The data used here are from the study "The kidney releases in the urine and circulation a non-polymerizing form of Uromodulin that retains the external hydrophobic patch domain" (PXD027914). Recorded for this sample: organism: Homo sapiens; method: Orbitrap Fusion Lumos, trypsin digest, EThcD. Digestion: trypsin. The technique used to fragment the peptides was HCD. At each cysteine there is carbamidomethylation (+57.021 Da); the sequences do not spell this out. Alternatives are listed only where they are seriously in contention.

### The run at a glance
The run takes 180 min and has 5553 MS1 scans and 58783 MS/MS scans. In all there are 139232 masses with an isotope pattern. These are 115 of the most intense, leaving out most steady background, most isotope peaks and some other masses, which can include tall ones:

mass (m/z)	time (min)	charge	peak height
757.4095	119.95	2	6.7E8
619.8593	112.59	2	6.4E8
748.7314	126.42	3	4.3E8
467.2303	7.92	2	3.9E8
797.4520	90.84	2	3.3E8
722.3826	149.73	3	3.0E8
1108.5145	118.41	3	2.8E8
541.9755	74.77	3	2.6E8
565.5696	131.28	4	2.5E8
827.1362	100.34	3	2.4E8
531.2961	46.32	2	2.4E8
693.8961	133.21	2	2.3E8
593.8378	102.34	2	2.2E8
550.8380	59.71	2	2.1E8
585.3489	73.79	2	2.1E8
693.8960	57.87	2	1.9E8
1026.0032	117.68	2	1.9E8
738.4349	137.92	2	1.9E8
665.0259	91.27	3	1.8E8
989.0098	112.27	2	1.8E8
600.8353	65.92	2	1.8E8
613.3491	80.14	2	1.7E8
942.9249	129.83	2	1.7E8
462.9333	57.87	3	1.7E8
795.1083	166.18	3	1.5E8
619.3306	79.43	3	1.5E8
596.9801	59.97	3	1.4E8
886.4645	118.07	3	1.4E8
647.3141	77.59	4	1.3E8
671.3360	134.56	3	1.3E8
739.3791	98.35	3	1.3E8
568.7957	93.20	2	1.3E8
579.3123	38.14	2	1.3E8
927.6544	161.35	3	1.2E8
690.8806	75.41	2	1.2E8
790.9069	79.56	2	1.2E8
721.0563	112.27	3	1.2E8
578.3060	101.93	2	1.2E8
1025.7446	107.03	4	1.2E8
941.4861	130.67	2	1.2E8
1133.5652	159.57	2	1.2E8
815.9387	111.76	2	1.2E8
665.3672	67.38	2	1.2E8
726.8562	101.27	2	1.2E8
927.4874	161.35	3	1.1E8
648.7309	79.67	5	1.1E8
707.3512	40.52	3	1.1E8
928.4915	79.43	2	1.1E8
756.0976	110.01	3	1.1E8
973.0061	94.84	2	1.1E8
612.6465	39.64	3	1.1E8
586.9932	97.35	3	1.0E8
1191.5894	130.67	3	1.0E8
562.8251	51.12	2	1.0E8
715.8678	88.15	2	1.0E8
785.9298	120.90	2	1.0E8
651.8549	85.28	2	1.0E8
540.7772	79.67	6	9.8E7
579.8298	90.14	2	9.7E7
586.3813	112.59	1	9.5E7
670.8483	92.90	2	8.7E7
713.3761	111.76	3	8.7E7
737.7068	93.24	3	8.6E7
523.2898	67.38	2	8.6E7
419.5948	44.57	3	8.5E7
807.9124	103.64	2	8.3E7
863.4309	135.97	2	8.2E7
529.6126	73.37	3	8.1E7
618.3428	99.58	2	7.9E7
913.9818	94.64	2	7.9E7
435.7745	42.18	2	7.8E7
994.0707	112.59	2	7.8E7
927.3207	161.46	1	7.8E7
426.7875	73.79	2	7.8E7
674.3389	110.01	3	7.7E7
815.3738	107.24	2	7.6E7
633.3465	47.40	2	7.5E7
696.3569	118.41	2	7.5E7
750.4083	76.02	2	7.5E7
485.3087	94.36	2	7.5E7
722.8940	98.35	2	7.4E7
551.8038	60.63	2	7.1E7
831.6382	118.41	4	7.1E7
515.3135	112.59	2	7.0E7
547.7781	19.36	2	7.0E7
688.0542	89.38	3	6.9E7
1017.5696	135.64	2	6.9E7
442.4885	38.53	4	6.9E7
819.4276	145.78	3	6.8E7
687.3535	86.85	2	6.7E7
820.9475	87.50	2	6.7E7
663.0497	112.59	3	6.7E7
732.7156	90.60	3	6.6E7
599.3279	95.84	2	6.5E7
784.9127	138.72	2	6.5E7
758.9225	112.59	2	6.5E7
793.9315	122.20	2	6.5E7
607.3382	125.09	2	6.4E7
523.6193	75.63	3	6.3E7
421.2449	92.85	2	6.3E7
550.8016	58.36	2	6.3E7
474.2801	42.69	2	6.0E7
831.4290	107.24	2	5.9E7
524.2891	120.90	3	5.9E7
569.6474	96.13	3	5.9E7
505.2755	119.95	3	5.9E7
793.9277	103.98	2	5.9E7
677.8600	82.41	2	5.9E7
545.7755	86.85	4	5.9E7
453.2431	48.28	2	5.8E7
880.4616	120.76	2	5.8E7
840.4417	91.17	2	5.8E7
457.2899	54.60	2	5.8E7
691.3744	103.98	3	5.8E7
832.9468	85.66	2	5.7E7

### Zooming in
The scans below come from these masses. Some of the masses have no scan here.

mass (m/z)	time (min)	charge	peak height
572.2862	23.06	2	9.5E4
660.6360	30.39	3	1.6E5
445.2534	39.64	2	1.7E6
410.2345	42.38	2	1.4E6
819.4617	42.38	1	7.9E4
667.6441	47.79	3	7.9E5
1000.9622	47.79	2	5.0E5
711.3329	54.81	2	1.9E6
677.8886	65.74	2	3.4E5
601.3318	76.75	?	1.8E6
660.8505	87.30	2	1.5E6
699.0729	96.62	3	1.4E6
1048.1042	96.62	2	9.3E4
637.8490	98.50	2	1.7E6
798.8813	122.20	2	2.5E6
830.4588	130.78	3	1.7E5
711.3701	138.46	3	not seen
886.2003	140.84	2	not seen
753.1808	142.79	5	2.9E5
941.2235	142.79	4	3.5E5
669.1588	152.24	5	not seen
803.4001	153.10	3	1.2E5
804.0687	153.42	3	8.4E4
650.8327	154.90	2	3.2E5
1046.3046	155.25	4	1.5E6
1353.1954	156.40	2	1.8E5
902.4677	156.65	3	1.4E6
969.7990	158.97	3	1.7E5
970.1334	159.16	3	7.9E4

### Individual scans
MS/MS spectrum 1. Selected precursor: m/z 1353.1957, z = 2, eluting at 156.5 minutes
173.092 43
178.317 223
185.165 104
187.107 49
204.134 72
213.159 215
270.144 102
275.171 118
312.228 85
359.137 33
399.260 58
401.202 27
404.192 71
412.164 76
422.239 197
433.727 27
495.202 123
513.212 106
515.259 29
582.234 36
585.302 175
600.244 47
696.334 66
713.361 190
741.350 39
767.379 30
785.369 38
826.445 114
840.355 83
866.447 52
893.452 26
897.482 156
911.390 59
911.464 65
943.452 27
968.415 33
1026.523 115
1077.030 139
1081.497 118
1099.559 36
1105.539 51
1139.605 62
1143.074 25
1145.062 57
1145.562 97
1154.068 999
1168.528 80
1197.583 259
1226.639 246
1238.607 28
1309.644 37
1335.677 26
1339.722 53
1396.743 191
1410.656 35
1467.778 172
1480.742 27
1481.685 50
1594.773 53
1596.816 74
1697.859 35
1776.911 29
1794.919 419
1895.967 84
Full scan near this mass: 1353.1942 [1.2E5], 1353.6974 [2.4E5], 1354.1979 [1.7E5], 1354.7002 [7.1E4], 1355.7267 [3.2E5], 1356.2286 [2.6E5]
Peaks accounted for: 1154.07 = y22^2, 1794.92 = y17, 1197.58 = y23^2, 1226.64 = y11, 213.16 = b2, 422.24 = y4, 1396.74 = y13, 713.36 = y6, 585.30 = y5, 1467.78 = y14, 897.48 = y8, 1077.03 = y20^2, 275.17 = y3, 1026.52 = y9, 826.45 = y7, 513.21 = internal PGPCT, 185.17 = a2, 1145.56 = y22-NH3^2, 312.23 = b3, 1895.97 = y18, 412.16 = internal PGPC, 1596.82 = y15, 204.13 = y2, 696.33 = y6-NH3, 911.46 = b9, 1139.61 = y10, 399.26 = b4, 1145.06 = y22-H2O^2, 1339.72 = y12, 1105.54 = y21^2, 187.11 = y2-NH3, 1309.64 = b13, 1697.86 = y16, 359.14 = internal PCT, 1776.91 = y17-H2O, 1238.61 = b12, 401.20 = internal SLEA, 893.45 = b9-H2O
Interpretation: IVVSPGPCTPTEAGISLEAIQYFAGK (99%)

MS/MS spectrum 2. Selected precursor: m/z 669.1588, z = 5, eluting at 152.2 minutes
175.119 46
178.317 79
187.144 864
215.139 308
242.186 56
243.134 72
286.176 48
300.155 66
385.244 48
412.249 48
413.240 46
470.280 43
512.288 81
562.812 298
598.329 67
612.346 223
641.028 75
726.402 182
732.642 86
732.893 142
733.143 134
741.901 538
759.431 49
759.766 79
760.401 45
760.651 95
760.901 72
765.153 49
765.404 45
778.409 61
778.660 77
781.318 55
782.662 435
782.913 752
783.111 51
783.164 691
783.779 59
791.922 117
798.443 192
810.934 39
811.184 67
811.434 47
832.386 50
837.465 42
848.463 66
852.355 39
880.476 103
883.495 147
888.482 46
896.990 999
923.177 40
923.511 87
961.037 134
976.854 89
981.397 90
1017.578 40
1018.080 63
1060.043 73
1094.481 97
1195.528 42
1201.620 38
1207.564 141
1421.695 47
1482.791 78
Peaks accounted for: nothing assigned
Interpretation: unknown

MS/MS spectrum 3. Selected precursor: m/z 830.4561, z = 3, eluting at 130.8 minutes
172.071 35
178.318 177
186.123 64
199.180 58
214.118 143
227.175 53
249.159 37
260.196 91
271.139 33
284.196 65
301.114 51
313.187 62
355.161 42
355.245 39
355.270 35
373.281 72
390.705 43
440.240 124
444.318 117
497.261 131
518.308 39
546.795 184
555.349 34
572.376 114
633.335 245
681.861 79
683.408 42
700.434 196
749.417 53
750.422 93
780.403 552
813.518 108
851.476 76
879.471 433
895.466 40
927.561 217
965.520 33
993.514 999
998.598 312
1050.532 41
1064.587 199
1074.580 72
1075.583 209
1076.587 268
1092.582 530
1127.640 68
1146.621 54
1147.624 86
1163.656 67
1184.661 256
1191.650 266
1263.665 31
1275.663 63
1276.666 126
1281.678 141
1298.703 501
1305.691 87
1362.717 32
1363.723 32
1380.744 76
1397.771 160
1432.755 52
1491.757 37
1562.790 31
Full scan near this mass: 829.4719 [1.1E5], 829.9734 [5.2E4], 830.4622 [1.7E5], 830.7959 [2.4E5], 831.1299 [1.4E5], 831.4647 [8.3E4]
Peaks accounted for: 993.51 = b8, 780.40 = b6, 1092.58 = b9, 1298.70 = y12, 879.47 = b7, 998.60 = y9, 1191.65 = b10, 1184.66 = y11, 633.34 = b5, 927.56 = y8, 1064.59 = a9, 700.43 = y6, 546.80 = b9^2, 1397.77 = y13, 214.12 = internal VN, 1281.68 = y12-NH3, 497.26 = b8^2, 440.24 = b7^2, 444.32 = y4, 572.38 = y5, 813.52 = y7, 260.20 = y2, 1305.69 = b11, 681.86 = b12^2, 1380.74 = y13-NH3, 851.48 = a7, 1074.58 = b9-H2O, 373.28 = y3, 1127.64 = y10, 1163.66 = a10, 186.12 = internal VN-CO, 313.19 = internal VNV, 199.18 = internal LI-CO, 227.18 = internal LI, 301.11 = internal NGE, 390.71 = b6^2, 683.41 = y6-NH3, 1050.53 = b19-NH3^2, 895.47 = b16^2, 355.25 = b3, 518.31 = b4, 1491.76 = b13, 355.27 = y3-H2O, 172.07 = internal NG, 555.35 = y5-NH3, 965.52 = a8, 271.14 = internal VNG, 1363.72 = b12 iso1, 1362.72 = b12, 1562.79 = b14
Interpretation: RVVYDFVNVVNGEANLQQALIK (99%)

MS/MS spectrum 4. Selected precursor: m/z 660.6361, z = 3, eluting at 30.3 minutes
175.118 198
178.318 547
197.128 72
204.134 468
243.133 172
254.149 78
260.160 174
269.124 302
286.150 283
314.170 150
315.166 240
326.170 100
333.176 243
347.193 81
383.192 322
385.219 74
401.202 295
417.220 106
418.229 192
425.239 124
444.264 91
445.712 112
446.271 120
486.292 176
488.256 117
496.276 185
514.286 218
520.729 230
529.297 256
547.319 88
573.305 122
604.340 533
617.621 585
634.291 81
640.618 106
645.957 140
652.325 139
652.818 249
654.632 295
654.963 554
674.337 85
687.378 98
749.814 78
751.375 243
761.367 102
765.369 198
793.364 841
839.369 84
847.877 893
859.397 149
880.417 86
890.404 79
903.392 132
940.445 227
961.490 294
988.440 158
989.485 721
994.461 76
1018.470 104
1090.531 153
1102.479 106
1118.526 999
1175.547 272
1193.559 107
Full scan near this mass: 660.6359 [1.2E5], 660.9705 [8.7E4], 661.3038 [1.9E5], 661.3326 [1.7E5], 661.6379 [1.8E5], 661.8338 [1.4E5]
Peaks accounted for: 847.88 = y15^2, 617.62 = y16^3, 654.96 = parent-NH3^3, 269.12 = b2-NH3, 654.63 = parent-H2O^3, 286.15 = b2, 520.73 = y8^2, 940.45 = b9, 175.12 = y1, 903.39 = b16^2, 488.26 = y4, 417.22 = y3, 761.37 = y6, 674.34 = y5, 839.37 = y15-NH3^2, 749.81 = y13^2
Interpretation: ERPVATGNDEQSWAQNR + a sodium ion in place of a proton (+21.982 Da) (site open) (90%)

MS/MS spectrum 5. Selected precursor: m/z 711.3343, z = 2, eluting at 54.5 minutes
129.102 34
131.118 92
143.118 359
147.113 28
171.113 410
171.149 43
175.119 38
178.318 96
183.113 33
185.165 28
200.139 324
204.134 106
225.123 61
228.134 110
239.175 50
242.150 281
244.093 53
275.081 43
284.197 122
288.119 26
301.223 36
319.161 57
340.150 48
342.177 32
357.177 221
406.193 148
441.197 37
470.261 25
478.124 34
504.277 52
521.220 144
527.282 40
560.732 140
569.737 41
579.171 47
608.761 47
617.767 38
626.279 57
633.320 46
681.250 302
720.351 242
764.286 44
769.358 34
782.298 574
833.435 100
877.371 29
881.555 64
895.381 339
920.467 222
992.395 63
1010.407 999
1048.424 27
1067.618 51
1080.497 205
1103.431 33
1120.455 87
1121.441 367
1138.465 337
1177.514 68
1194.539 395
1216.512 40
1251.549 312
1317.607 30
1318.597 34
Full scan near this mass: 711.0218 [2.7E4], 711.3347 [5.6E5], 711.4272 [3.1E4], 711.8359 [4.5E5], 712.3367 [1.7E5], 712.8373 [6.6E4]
Peaks accounted for: 1010.41 = y9, 782.30 = y7, 171.11 = b2, 1121.44 = y10-NH3, 143.12 = a2, 895.38 = y8, 1138.47 = y10, 1251.55 = y11, 681.25 = y6, 242.15 = internal LQ, 357.18 = internal LQD, 406.19 = y4, 521.22 = y5, 560.73 = y10-H2O^2, 284.20 = b3, 204.13 = y2, 1120.46 = y10-H2O, 992.40 = y9-H2O, 319.16 = y3, 626.28 = y11^2, 244.09 = internal QD, 764.29 = y7-H2O, 569.74 = y10^2, 527.28 = b5, 617.77 = y11-NH3^2, 129.10 = y1-H2O, 478.12 = internal CDSD, 877.37 = y8-H2O, 147.11 = y1, 470.26 = internal LQDL
Interpretation: AVLQDLTCDSDGK (99%)

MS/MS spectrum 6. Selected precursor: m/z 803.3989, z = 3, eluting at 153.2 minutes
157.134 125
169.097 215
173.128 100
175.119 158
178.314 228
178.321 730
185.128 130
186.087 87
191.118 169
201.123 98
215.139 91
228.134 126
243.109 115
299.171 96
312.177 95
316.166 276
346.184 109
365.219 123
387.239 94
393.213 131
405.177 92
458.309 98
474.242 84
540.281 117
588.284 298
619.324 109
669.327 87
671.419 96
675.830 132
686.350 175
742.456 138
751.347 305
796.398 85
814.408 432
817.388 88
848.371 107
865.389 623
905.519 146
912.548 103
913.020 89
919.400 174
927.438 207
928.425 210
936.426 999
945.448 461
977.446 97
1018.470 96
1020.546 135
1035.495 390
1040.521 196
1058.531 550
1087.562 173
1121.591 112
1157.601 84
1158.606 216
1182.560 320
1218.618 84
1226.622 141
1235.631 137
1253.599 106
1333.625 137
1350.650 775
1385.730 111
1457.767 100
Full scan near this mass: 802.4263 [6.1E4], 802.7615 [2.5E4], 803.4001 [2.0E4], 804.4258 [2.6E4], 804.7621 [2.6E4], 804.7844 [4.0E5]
Peaks accounted for: 936.43 = y8, 1350.65 = y12, 865.39 = y7, 1058.53 = b9, 945.45 = b8, 814.41 = b7, 1035.50 = y9, 1182.56 = y10, 751.35 = y6, 588.28 = y5, 316.17 = internal PAF, 169.10 = internal PA, 928.43 = b8-NH3, 927.44 = b8-H2O, 1040.52 = b9-H2O, 686.35 = b6, 919.40 = y8-NH3, 175.12 = y1, 1226.62 = b11, 1333.63 = y12-NH3, 675.83 = y12^2, 393.21 = b4-NH3, 185.13 = internal AI, 157.13 = internal AI-CO, 540.28 = b5-NH3, 243.11 = internal NQ, 346.18 = y3, 848.37 = y7-NH3, 1253.60 = y11, 1018.47 = y9-NH3, 405.18 = internal FEQ, 186.09 = internal AN, 669.33 = b6-NH3, 796.40 = b7-H2O, 474.24 = y4
Interpretation: QPAIFEQMLPAFVANYNQNGR (99%)

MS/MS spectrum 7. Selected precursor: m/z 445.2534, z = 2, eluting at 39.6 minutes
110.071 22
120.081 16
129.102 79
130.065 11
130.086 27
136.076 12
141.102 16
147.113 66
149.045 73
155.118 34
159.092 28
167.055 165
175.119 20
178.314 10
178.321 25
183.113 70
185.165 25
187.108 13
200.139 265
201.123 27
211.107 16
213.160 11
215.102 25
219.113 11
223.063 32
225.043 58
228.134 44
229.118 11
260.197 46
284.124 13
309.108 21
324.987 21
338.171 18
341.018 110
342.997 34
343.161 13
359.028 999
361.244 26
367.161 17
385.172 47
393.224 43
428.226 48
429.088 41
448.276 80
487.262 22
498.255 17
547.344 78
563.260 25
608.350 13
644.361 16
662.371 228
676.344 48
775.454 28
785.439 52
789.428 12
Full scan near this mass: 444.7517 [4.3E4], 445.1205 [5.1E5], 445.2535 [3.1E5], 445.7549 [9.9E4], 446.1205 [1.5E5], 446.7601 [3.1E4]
Peaks accounted for: 200.14 = a2, 662.37 = y6, 448.28 = y4, 129.10 = y1-H2O, 547.34 = y5, 147.11 = y1, 260.20 = y2, 228.13 = b2, 775.45 = y7, 130.09 = y1-NH3, 361.24 = y3, 644.36 = y6-H2O, 211.11 = b2-NH3, 343.16 = b3
Interpretation: NLDVSTLK (99%)

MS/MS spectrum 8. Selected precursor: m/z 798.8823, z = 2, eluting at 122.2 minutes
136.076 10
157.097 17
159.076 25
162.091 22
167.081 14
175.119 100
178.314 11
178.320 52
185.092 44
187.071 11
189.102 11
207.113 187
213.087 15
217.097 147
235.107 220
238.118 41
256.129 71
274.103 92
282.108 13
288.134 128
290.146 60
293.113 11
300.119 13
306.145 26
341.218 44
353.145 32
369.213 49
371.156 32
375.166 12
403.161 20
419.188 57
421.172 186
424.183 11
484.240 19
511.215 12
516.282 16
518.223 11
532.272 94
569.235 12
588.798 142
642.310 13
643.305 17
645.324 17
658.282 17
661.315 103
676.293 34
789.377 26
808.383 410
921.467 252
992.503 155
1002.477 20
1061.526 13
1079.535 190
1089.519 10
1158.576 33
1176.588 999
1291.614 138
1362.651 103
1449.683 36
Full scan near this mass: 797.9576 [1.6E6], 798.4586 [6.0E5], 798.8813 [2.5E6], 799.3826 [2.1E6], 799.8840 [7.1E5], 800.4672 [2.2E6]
Peaks accounted for: 1176.59 = y10, 808.38 = y6, 921.47 = y7, 235.11 = b2, 1079.54 = y9, 207.11 = a2, 421.17 = b4, 992.50 = y8, 217.10 = b2-H2O, 588.80 = y10^2, 1291.61 = y11, 288.13 = b3-H2O, 661.32 = y5, 1362.65 = y12, 175.12 = y1, 532.27 = y4, 274.10 = internal SAD, 256.13 = internal PSA, 290.15 = y2, 419.19 = y3, 369.21 = internal PSAI, 185.09 = internal PS, 238.12 = internal PSA-H2O, 1449.68 = y13, 676.29 = b7, 1158.58 = y10-H2O, 371.16 = internal SADP, 306.15 = b3, 789.38 = b8, 159.08 = internal SA, 403.16 = b4-H2O, 645.32 = internal PSAIFE, 157.10 = internal PS-CO, 658.28 = b7-H2O, 643.31 = y5-H2O, 516.28 = internal PSAIF, 213.09 = internal DP, 167.08 = internal PS-H2O, 282.11 = internal DPS-H2O, 300.12 = internal DPS, 1061.53 = y9-H2O, 187.07 = internal AD, 518.22 = b5
Interpretation: FSADPSAIFEIEDR (98%)

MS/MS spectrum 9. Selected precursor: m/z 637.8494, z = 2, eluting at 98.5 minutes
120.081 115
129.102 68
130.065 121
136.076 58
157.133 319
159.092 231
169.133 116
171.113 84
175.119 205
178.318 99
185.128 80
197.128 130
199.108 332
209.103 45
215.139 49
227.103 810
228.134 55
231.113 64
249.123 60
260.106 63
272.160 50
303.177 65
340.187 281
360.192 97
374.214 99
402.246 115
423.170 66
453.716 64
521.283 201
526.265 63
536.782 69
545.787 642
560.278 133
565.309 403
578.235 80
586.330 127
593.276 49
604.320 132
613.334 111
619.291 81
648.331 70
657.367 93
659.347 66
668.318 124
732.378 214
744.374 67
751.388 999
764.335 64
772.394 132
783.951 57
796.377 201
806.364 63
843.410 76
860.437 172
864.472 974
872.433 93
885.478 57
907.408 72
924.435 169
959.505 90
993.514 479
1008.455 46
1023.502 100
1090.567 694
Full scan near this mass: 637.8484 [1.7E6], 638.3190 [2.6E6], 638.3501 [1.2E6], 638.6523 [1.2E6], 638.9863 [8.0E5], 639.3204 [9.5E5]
Peaks accounted for: 751.39 = y5, 864.47 = y6, 227.10 = internal PE, 1090.57 = y8, 545.79 = y8^2, 993.51 = y7, 565.31 = y4, 199.11 = internal PE-CO, 157.13 = a2, 340.19 = internal IPE, 159.09 = imm. W, 175.12 = y1, 402.25 = y3, 185.13 = b2, 536.78 = y8-H2O^2, 526.27 = internal PEIW, 136.08 = imm. Y, 228.13 = internal QV
Interpretation: AIPEIWYQVR (98%)

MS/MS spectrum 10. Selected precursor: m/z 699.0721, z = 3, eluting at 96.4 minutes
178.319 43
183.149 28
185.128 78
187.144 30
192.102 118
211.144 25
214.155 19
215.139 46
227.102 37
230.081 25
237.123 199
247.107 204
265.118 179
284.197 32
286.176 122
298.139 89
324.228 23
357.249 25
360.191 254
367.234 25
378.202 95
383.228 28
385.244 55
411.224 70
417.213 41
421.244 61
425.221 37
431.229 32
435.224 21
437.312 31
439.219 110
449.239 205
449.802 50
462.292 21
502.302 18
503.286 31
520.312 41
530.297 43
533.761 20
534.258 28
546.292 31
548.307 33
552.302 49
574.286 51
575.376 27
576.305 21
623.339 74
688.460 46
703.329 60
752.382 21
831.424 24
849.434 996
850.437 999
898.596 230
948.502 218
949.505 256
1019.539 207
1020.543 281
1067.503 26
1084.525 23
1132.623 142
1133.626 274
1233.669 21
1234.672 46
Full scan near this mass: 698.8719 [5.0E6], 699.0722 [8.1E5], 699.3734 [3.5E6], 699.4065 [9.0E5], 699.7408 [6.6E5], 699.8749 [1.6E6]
Peaks accounted for: 898.60 = y8, 449.80 = y8^2, 688.46 = y6, 534.26 = b10-NH3^2, 575.38 = y5, 1067.50 = b10-NH3, 1084.53 = b10, 462.29 = y4, 533.76 = b10-H2O^2, 214.16 = a2
Interpretation: QLSKEPETNGIPIIIITTK (85%)
Another precursor seems to contribute: YTLAVPEALYEK [z=2] - 265.12 = b2, 378.20 = b3, 439.22 = y3, 449.24 = b4, 548.31 = b5, 552.30 = y4, 623.34 = y5, 752.38 = y6, 849.43 = y7, 948.50 = y8, 1019.54 = y9, 1132.62 = y10, 1233.67 = y11

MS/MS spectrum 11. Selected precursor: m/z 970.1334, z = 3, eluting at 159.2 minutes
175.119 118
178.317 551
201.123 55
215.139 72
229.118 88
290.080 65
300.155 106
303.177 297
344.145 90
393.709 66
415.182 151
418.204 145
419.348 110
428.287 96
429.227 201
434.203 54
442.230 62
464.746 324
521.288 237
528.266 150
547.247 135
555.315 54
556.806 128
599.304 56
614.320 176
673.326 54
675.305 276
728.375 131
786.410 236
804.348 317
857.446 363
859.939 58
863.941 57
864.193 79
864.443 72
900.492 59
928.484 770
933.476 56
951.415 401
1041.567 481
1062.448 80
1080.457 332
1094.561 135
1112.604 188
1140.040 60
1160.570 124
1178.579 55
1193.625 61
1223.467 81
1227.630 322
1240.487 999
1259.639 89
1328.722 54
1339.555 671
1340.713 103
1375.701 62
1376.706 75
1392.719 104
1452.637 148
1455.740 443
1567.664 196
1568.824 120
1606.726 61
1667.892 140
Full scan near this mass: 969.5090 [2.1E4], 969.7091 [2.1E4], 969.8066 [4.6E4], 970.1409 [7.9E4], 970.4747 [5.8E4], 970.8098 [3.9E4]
Peaks accounted for: 1240.49 = y10, 928.48 = b9, 1339.56 = y11, 1041.57 = b10, 1455.74 = b14, 951.42 = y8, 857.45 = b8, 1080.46 = y9, 464.75 = b9^2, 1227.63 = b12, 804.35 = y7, 303.18 = y3, 675.31 = y6, 521.29 = b10^2, 786.41 = b7, 429.23 = b8^2, 1567.66 = y13, 1112.60 = b11, 614.32 = b12^2, 415.18 = internal ADLD, 1452.64 = y12, 418.20 = y4, 1667.89 = b16, 547.25 = y5, 728.38 = b14^2, 556.81 = b11^2, 1568.82 = b15, 175.12 = y1, 300.16 = internal LAD, 1340.71 = b13, 344.15 = internal DLD, 229.12 = internal DL, 1223.47 = y10-NH3, 1062.45 = y9-H2O, 215.14 = internal TI, 393.71 = b7^2, 290.08 = internal CE, 900.49 = a9, 201.12 = internal DL-CO, 673.33 = b6
Interpretation: RTAQDTIAALADLDIVCEFEQEDGAR via the M+1 peak (95%)

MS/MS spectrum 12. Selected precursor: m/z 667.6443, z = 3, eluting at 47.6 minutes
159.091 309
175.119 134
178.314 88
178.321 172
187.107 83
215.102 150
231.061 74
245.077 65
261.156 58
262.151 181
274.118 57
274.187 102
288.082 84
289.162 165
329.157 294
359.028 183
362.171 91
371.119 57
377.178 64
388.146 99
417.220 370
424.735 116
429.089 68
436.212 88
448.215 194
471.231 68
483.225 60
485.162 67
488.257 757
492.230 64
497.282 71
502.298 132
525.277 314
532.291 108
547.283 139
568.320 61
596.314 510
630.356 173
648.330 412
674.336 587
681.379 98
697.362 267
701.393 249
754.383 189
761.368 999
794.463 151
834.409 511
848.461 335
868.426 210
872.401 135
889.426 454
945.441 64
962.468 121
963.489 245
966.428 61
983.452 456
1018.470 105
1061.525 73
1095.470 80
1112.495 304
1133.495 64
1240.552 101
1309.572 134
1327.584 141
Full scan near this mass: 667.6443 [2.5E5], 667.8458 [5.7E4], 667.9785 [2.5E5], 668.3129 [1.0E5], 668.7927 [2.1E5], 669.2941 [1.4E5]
Against scan 4, this peptide measures about 21.02 Da heavier. Shared peaks include that scan's y1, y3, y4, y5 and y6.
Peaks accounted for: 761.37 = y6, 488.26 = y4, 674.34 = y5, 596.31 = b5, 983.45 = b9, 889.43 = y7, 417.22 = y3, 525.28 = b4, 159.09 = imm. W, 1112.50 = b10, 329.16 = b2, 697.36 = b6, 868.43 = b8, 754.38 = b7, 289.16 = y2, 1327.58 = b12, 872.40 = y7-NH3, 175.12 = y1, 1309.57 = b12-H2O, 1018.47 = y8, 1240.55 = b11, 388.15 = internal TGND, 436.21 = y7-H2O^2, 1095.47 = b10-NH3, 497.28 = a4, 471.23 = y4-NH3, 245.08 = internal DE, 492.23 = b9^2, 1133.50 = y9, 568.32 = a5, 966.43 = b9-NH3, 483.23 = b9-H2O^2, 274.12 = internal SW
Interpretation: (carb)-ERPVATGNDEQSWAQNR (70%)

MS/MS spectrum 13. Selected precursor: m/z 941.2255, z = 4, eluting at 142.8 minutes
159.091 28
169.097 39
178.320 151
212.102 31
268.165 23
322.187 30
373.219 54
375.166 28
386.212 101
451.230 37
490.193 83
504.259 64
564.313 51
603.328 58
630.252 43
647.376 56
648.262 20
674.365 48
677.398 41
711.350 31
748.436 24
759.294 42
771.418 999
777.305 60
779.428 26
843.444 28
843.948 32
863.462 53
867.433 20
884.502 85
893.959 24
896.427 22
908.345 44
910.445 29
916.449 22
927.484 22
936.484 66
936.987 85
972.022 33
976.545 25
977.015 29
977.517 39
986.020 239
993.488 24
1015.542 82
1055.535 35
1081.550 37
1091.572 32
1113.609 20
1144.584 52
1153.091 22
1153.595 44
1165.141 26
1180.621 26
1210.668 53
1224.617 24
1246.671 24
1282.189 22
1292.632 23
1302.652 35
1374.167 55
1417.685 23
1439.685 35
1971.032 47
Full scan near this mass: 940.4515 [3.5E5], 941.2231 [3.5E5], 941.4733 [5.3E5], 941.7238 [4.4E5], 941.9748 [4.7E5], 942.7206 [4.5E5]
Peaks accounted for: 771.42 = y7, 986.02 = b17^2, 386.21 = y7^2, 936.99 = b16^2 iso1, 884.50 = y8, 490.19 = internal PNYD, 1015.54 = y9, 936.48 = b16^2, 504.26 = y4, 603.33 = y5, 1374.17 = b24^2, 373.22 = y3, 863.46 = b8, 1144.58 = y10, 564.31 = b5, 674.37 = y6, 1971.03 = b17, 677.40 = b6, 977.52 = b17-H2O^2 iso1, 169.10 = internal PA, 451.23 = b4, 1302.65 = y12, 1439.69 = b25^2, 843.95 = b15^2 iso1, 1091.57 = b19^2, 212.10 = internal PN, 322.19 = b3, 977.02 = b17-H2O^2, 843.44 = b15^2, 375.17 = internal PNY, 159.09 = imm. W, 976.55 = b9, 748.44 = b7, 1417.69 = y13, 268.17 = internal PAV, 916.45 = b24^3, 896.43 = y16^2, 927.48 = b16-H2O^2, 648.26 = internal PNYDGT, 1113.61 = b10
Interpretation: LAHELLADLHKETVDWVPNYDGTEMIPAVMPTR (99%)

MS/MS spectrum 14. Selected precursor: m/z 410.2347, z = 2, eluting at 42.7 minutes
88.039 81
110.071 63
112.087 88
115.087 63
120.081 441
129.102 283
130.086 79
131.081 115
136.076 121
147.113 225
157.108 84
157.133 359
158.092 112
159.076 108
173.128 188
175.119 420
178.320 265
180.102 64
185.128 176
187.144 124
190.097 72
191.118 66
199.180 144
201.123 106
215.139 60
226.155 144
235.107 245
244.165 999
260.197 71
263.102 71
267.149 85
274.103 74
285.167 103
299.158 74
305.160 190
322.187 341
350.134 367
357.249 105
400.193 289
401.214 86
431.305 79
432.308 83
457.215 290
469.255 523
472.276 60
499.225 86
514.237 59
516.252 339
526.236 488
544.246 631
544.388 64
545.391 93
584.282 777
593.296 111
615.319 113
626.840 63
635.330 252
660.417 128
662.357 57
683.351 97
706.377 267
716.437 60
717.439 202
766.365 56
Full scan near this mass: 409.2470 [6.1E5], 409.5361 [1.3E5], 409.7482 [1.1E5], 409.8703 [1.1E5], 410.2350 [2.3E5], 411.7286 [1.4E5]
Peaks accounted for: 244.17 = y2, 350.13 = internal AYD, 157.13 = a2, 129.10 = y1-H2O, 706.38 = y6, 147.11 = y1, 185.13 = b2, 226.16 = y2-H2O, 136.08 = imm. Y, 357.25 = y3, 88.04 = imm. D, 130.09 = y1-NH3, 472.28 = y4
Interpretation: IAYDIPK (95%)

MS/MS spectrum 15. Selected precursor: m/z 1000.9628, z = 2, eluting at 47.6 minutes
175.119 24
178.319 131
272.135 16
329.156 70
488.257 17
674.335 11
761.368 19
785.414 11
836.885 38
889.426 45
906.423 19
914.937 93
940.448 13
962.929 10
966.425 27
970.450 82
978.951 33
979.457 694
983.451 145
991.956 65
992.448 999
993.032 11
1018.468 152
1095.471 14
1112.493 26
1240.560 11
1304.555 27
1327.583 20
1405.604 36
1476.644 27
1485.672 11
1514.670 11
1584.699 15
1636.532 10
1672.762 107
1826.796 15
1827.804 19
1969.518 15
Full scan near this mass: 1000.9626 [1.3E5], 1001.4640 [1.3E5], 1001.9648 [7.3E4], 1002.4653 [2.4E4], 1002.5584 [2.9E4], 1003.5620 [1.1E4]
Against scan 4, the neutral mass is about 21.02 Da heavier. Recurring here: that scan's y1, y4, y5 and y6.
Peaks accounted for: 992.45 = parent-NH3^2, 1018.47 = y8, 983.45 = b9, 1672.76 = y15, 914.94 = y16^2, 329.16 = b2, 991.96 = parent-H2O^2, 889.43 = y7, 836.89 = y15^2, 1405.60 = y12, 966.43 = b9-NH3, 1304.56 = y11, 1476.64 = y13, 1112.49 = b10, 175.12 = y1, 1327.58 = b12, 1827.80 = b16 iso1, 906.42 = y16-NH3^2, 761.37 = y6, 488.26 = y4, 272.14 = y2-NH3, 1826.80 = b16, 1584.70 = b14, 1095.47 = b10-NH3, 674.34 = y5, 1240.56 = b11
Interpretation: (carb)-ERPVATGNDEQSWAQNR (85%)

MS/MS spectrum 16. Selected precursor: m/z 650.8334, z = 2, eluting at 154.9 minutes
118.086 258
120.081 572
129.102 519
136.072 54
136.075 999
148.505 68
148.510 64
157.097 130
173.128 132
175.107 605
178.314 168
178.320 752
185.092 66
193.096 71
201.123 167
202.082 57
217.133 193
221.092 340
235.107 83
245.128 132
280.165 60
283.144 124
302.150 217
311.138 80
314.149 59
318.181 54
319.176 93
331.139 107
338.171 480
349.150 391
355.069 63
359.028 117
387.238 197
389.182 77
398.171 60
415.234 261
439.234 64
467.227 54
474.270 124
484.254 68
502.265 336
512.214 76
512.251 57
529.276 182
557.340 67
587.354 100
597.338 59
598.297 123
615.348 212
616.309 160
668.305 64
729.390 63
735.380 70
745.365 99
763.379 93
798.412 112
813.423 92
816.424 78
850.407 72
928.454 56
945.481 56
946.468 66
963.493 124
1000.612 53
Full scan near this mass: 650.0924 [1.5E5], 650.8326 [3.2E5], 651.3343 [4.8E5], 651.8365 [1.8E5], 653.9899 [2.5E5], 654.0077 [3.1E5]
Peaks accounted for: 136.08 = imm. Y, 175.11 = y2, 120.08 = imm. F, 338.17 = y3, 349.15 = internal NSF, 221.09 = internal YG, 502.27 = b5, 415.23 = internal PFGL, 118.09 = y1, 302.15 = internal PFG, 615.35 = b6, 217.13 = internal PF-CO, 529.28 = internal PFGLN, 201.12 = b2, 616.31 = internal PFGLNS, 173.13 = a2, 245.13 = internal PF, 157.10 = y2-H2O, 963.49 = b9, 474.27 = a5, 283.14 = internal FY-CO, 798.41 = b8-H2O, 331.14 = internal NSF-H2O, 587.35 = a6, 235.11 = internal SF, 311.14 = internal FY, 816.42 = b8, 389.18 = internal SPFG, 512.21 = internal NSFY, 193.10 = internal YG-CO, 484.25 = b5-H2O, 185.09 = internal SP, 946.47 = b9-NH3, 668.31 = y6-H2O, 729.39 = b7, 398.17 = internal SFY, 280.17 = b3-H2O, 597.34 = b6-H2O, 202.08 = internal NS, 945.48 = b9-H2O, 467.23 = y4-H2O, 318.18 = internal FGL
Interpretation: ISPFGLNSFYGV (99%)

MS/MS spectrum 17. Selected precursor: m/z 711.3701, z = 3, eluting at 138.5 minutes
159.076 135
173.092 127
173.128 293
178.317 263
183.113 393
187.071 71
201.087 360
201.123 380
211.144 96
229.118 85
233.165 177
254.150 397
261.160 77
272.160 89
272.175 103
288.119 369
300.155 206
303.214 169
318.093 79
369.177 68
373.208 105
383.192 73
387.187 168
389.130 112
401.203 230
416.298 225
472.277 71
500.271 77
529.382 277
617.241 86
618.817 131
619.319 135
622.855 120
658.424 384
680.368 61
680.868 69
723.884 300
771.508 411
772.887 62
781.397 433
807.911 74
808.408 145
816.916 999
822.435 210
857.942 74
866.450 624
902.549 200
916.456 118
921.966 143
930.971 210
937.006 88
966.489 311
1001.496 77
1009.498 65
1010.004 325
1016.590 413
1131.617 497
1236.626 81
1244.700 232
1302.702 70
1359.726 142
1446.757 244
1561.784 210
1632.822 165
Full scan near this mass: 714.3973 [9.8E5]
Peaks accounted for: 816.92 = y14^2, 866.45 = y15^2, 1131.62 = y9, 781.40 = y13^2, 1016.59 = y8, 771.51 = y6, 254.15 = b3-H2O, 183.11 = b2-H2O, 658.42 = y5, 201.12 = b2, 288.12 = internal SAE, 201.09 = internal AE, 1010.00 = y18^2, 966.49 = y17^2, 723.88 = y12^2, 173.13 = a2, 529.38 = y4, 1446.76 = y12, 1244.70 = y10, 401.20 = b4, 416.30 = y3, 1561.78 = y13, 930.97 = y16^2, 300.16 = internal AEV, 902.55 = y7, 303.21 = y2, 387.19 = internal SAEV, 1632.82 = y14, 808.41 = y14-NH3^2, 921.97 = y16-H2O^2, 1359.73 = y11, 159.08 = internal SA, 173.09 = internal AE-CO, 622.86 = y10^2, 389.13 = internal ADSD, 373.21 = a4, 272.16 = b3, 229.12 = internal EV, 318.09 = internal DSD, 500.27 = b5, 857.94 = y15-NH3^2, 807.91 = y14-H2O^2, 383.19 = b4-H2O, 472.28 = a5, 187.07 = internal AD, 680.87 = y11^2 iso1, 772.89 = y13-NH3^2, 680.37 = y11^2
Interpretation: LSAEVADSDLDNMLEILRK (99%)

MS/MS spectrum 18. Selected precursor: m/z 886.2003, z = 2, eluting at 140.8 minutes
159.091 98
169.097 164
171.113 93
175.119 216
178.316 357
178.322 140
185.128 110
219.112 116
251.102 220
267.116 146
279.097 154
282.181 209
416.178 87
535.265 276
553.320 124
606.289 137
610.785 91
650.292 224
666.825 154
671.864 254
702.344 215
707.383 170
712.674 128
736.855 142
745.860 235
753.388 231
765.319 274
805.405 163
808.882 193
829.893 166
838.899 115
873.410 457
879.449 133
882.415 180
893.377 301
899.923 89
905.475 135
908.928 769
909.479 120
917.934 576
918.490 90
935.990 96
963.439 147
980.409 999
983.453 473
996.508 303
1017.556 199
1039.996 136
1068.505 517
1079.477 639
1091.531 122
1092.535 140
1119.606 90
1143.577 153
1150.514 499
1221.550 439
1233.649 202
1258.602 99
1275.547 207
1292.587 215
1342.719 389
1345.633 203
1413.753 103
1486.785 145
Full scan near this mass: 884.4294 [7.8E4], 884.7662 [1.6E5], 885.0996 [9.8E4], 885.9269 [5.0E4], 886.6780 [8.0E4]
Peaks accounted for: nothing assigned
Interpretation: no confident match
Part of the spectrum fits: AAFEHAQAHQQLASWSAMLGLAAAVSQDDTMQR [z=4] - 175.12 = y1, 535.27 = y4, 650.29 = y5, 765.32 = y6, 893.38 = y7, 963.44 = b9, 980.41 = y8, 1079.48 = y9, 1150.51 = y10, 1221.55 = y11, 1292.59 = y12

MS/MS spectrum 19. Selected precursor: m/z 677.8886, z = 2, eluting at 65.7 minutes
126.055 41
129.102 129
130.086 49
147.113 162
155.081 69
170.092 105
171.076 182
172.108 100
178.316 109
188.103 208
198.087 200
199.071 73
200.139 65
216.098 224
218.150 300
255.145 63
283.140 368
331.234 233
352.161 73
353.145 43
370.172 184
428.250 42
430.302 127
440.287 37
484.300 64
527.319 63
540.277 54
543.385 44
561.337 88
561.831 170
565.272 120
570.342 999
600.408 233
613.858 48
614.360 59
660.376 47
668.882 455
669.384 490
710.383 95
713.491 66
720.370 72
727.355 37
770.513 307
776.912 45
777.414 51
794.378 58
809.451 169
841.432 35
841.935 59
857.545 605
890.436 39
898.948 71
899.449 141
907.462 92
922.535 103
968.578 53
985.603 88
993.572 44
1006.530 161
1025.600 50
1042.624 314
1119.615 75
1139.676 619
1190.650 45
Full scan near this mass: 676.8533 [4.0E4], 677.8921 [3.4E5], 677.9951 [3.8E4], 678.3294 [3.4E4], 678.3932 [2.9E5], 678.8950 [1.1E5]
Peaks accounted for: 570.34 = y12^2, 1139.68 = y12, 857.55 = y9, 669.38 = parent-H2O^2 iso1, 668.88 = parent-H2O^2, 283.14 = internal PGQ, 1042.62 = y11, 770.51 = y8, 218.15 = y2, 331.23 = y3, 600.41 = y6, 216.10 = b2, 188.10 = a2, 198.09 = b2-H2O, 370.17 = b4, 561.83 = y12-NH3^2, 147.11 = y1, 1006.53 = b11-H2O, 129.10 = y1-H2O, 430.30 = y4, 907.46 = b10-H2O, 561.34 = y12-H2O^2, 985.60 = y10, 1119.62 = b12-H2O, 352.16 = b4-H2O, 199.07 = b2-NH3, 155.08 = internal PG, 713.49 = y7, 200.14 = y2-H2O, 484.30 = y10-H2O^2, 614.36 = y13^2 iso1, 794.38 = b9-H2O, 540.28 = internal PGQSGL, 968.58 = y10-NH3, 1025.60 = y11-NH3, 130.09 = y1-NH3, 613.86 = y13^2, 1190.65 = b13-H2O, 543.39 = y5, 353.15 = b4-NH3
Interpretation: QSPGQSGLGLVIAK (99%)

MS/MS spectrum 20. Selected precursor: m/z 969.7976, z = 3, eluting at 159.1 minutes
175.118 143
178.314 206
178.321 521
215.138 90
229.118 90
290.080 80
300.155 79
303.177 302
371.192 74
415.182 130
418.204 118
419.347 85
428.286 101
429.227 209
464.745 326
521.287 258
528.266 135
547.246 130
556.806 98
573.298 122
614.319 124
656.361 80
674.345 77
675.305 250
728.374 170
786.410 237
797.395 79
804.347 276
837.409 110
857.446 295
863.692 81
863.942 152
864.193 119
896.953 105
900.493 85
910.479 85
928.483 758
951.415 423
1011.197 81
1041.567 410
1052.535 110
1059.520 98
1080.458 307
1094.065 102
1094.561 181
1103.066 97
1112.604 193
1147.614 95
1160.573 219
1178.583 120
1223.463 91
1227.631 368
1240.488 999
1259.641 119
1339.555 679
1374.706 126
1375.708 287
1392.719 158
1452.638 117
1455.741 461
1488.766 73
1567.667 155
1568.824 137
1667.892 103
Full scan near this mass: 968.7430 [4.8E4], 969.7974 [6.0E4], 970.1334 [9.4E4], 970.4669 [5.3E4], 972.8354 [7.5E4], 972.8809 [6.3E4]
Peaks accounted for: 1240.49 = y10, 928.48 = b9, 1339.56 = y11, 1455.74 = b14, 951.42 = y8, 1041.57 = b10, 1227.63 = b12, 464.75 = b9^2, 1080.46 = y9, 303.18 = y3, 857.45 = b8, 804.35 = y7, 521.29 = b10^2, 675.31 = y6, 786.41 = b7, 429.23 = b8^2, 1112.60 = b11, 728.37 = b14^2, 1567.67 = y13, 175.12 = y1, 1568.82 = b15, 415.18 = internal ADLD, 547.25 = y5, 614.32 = b12^2, 418.20 = y4, 1452.64 = y12, 1667.89 = b16, 556.81 = b11^2, 1223.46 = y10-NH3, 215.14 = internal TI, 229.12 = internal DL, 900.49 = a9, 910.48 = b9-H2O, 290.08 = internal CE, 300.16 = internal LAD, 371.19 = internal ALAD
Interpretation: RTAQDTIAALADLDIVCEFEQEDGAR (99%)

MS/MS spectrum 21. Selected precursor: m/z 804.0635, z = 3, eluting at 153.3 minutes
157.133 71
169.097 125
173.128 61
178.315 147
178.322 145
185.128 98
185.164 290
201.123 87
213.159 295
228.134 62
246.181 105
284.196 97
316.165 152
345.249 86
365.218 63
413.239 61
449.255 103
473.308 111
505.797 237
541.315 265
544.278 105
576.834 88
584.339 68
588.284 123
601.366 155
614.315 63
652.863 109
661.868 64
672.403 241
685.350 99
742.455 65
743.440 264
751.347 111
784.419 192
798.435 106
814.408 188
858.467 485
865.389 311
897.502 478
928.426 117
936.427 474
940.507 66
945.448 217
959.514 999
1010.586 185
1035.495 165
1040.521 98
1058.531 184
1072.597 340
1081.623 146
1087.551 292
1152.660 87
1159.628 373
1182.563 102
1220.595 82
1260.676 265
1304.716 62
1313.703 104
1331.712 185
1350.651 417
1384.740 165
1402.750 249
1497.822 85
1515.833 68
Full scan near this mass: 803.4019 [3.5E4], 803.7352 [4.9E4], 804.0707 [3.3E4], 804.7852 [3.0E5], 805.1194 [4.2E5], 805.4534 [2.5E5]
Peaks accounted for: 936.43 = y8, 1350.65 = y12, 865.39 = y7, 945.45 = b8, 814.41 = b7, 1058.53 = b9, 1035.50 = y9, 316.17 = internal PAF, 588.28 = y5, 928.43 = b8-NH3, 751.35 = y6, 1182.56 = y10, 1040.52 = b9-H2O
Interpretation: QPAIFEQMLPAFVANYNQNGR via the M+2 peak (90%)

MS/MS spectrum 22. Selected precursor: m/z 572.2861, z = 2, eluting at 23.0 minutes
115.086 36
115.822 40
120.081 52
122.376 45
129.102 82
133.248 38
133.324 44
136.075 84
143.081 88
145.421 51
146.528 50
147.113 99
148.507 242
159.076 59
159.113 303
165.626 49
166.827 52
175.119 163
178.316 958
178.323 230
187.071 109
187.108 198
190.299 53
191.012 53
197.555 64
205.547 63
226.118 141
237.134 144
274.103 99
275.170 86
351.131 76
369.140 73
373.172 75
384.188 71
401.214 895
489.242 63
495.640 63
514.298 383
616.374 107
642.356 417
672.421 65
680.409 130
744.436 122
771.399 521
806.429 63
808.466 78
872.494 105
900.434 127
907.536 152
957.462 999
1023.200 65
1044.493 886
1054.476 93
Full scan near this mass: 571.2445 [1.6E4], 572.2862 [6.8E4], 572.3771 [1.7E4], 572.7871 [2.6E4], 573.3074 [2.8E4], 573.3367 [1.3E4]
Peaks accounted for: 957.46 = y8, 401.21 = y3, 1044.49 = y9, 771.40 = y6, 642.36 = y5, 514.30 = y4, 159.11 = a2, 187.11 = b2, 175.12 = y1, 226.12 = b3-H2O, 900.43 = y7, 187.07 = internal GE, 274.10 = internal SGE, 373.17 = b4, 384.19 = y3-NH3, 159.08 = internal GE-CO
Interpretation: VSGEEQLPER (99%)

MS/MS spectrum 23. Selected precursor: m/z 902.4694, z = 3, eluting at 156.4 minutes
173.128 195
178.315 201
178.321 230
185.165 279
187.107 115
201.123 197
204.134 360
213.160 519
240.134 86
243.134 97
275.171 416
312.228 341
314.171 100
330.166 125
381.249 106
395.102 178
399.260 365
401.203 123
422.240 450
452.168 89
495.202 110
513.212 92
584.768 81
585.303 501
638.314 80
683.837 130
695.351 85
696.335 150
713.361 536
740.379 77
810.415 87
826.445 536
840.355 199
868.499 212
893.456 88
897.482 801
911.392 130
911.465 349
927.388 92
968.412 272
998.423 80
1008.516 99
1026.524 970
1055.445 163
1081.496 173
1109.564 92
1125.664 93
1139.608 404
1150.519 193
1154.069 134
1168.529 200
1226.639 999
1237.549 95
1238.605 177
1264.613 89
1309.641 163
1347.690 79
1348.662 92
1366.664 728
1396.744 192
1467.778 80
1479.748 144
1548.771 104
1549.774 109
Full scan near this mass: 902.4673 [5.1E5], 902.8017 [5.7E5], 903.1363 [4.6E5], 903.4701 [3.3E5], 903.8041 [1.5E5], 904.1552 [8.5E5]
The same neutral mass as scan 1, in a different charge state and at about the same time. Recurring here: that scan's y7, y8, y9, y10, y11, y13, y14 and y22^2.
Peaks accounted for: 1226.64 = y11, 1026.52 = y9, 897.48 = y8, 1366.66 = b14, 713.36 = y6, 826.45 = y7, 213.16 = b2, 585.30 = y5, 422.24 = y4, 275.17 = y3, 1139.61 = y10, 399.26 = b4, 204.13 = y2, 911.47 = b9, 312.23 = b3, 185.17 = a2, 201.12 = internal IS, 173.13 = internal IS-CO, 1396.74 = y13, 1238.61 = b12, 1309.64 = b13, 696.34 = y6-NH3, 1479.75 = b15, 1154.07 = y22^2, 330.17 = internal SLE, 401.20 = internal SLEA, 187.11 = y2-NH3, 1549.77 = b16-H2O iso1, 381.25 = b4-H2O, 1548.77 = b16-H2O, 314.17 = internal LEA, 1008.52 = b10, 243.13 = internal LE, 1109.56 = b11, 513.21 = internal PGPCT, 1348.66 = b14-H2O, 893.46 = b9-H2O, 810.42 = b8, 1467.78 = y14
Interpretation: IVVSPGPCTPTEAGISLEAIQYFAGK (99%)

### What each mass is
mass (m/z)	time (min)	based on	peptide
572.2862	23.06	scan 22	VSGEEQLPER
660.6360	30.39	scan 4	ERPVATGNDEQSWAQNR + a sodium ion in place of a proton (+21.982 Da) (site open)
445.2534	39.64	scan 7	NLDVSTLK
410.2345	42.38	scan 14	IAYDIPK
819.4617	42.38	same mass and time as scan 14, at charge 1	IAYDIPK
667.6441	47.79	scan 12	(carb)-ERPVATGNDEQSWAQNR (uncertain)
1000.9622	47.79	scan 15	(carb)-ERPVATGNDEQSWAQNR
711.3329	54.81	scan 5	AVLQDLTCDSDGK
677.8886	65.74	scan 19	QSPGQSGLGLVIAK
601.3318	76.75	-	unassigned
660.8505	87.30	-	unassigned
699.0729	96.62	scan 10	QLSKEPETNGIPIIIITTK
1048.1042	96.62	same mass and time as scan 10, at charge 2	QLSKEPETNGIPIIIITTK
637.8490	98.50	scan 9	AIPEIWYQVR
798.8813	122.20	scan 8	FSADPSAIFEIEDR
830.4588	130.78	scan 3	RVVYDFVNVVNGEANLQQALIK
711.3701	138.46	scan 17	LSAEVADSDLDNMLEILRK
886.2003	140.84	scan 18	unassigned
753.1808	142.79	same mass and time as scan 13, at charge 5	LAHELLADLHKETVDWVPNYDGTEMIPAVMPTR
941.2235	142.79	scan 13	LAHELLADLHKETVDWVPNYDGTEMIPAVMPTR
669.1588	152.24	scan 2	unassigned
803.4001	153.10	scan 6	QPAIFEQMLPAFVANYNQNGR
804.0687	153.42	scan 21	QPAIFEQMLPAFVANYNQNGR via the M+2 peak
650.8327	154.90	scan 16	ISPFGLNSFYGV
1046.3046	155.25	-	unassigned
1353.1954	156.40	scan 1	IVVSPGPCTPTEAGISLEAIQYFAGK
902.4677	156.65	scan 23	IVVSPGPCTPTEAGISLEAIQYFAGK
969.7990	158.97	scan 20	RTAQDTIAALADLDIVCEFEQEDGAR
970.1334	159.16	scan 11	RTAQDTIAALADLDIVCEFEQEDGAR via the M+1 peak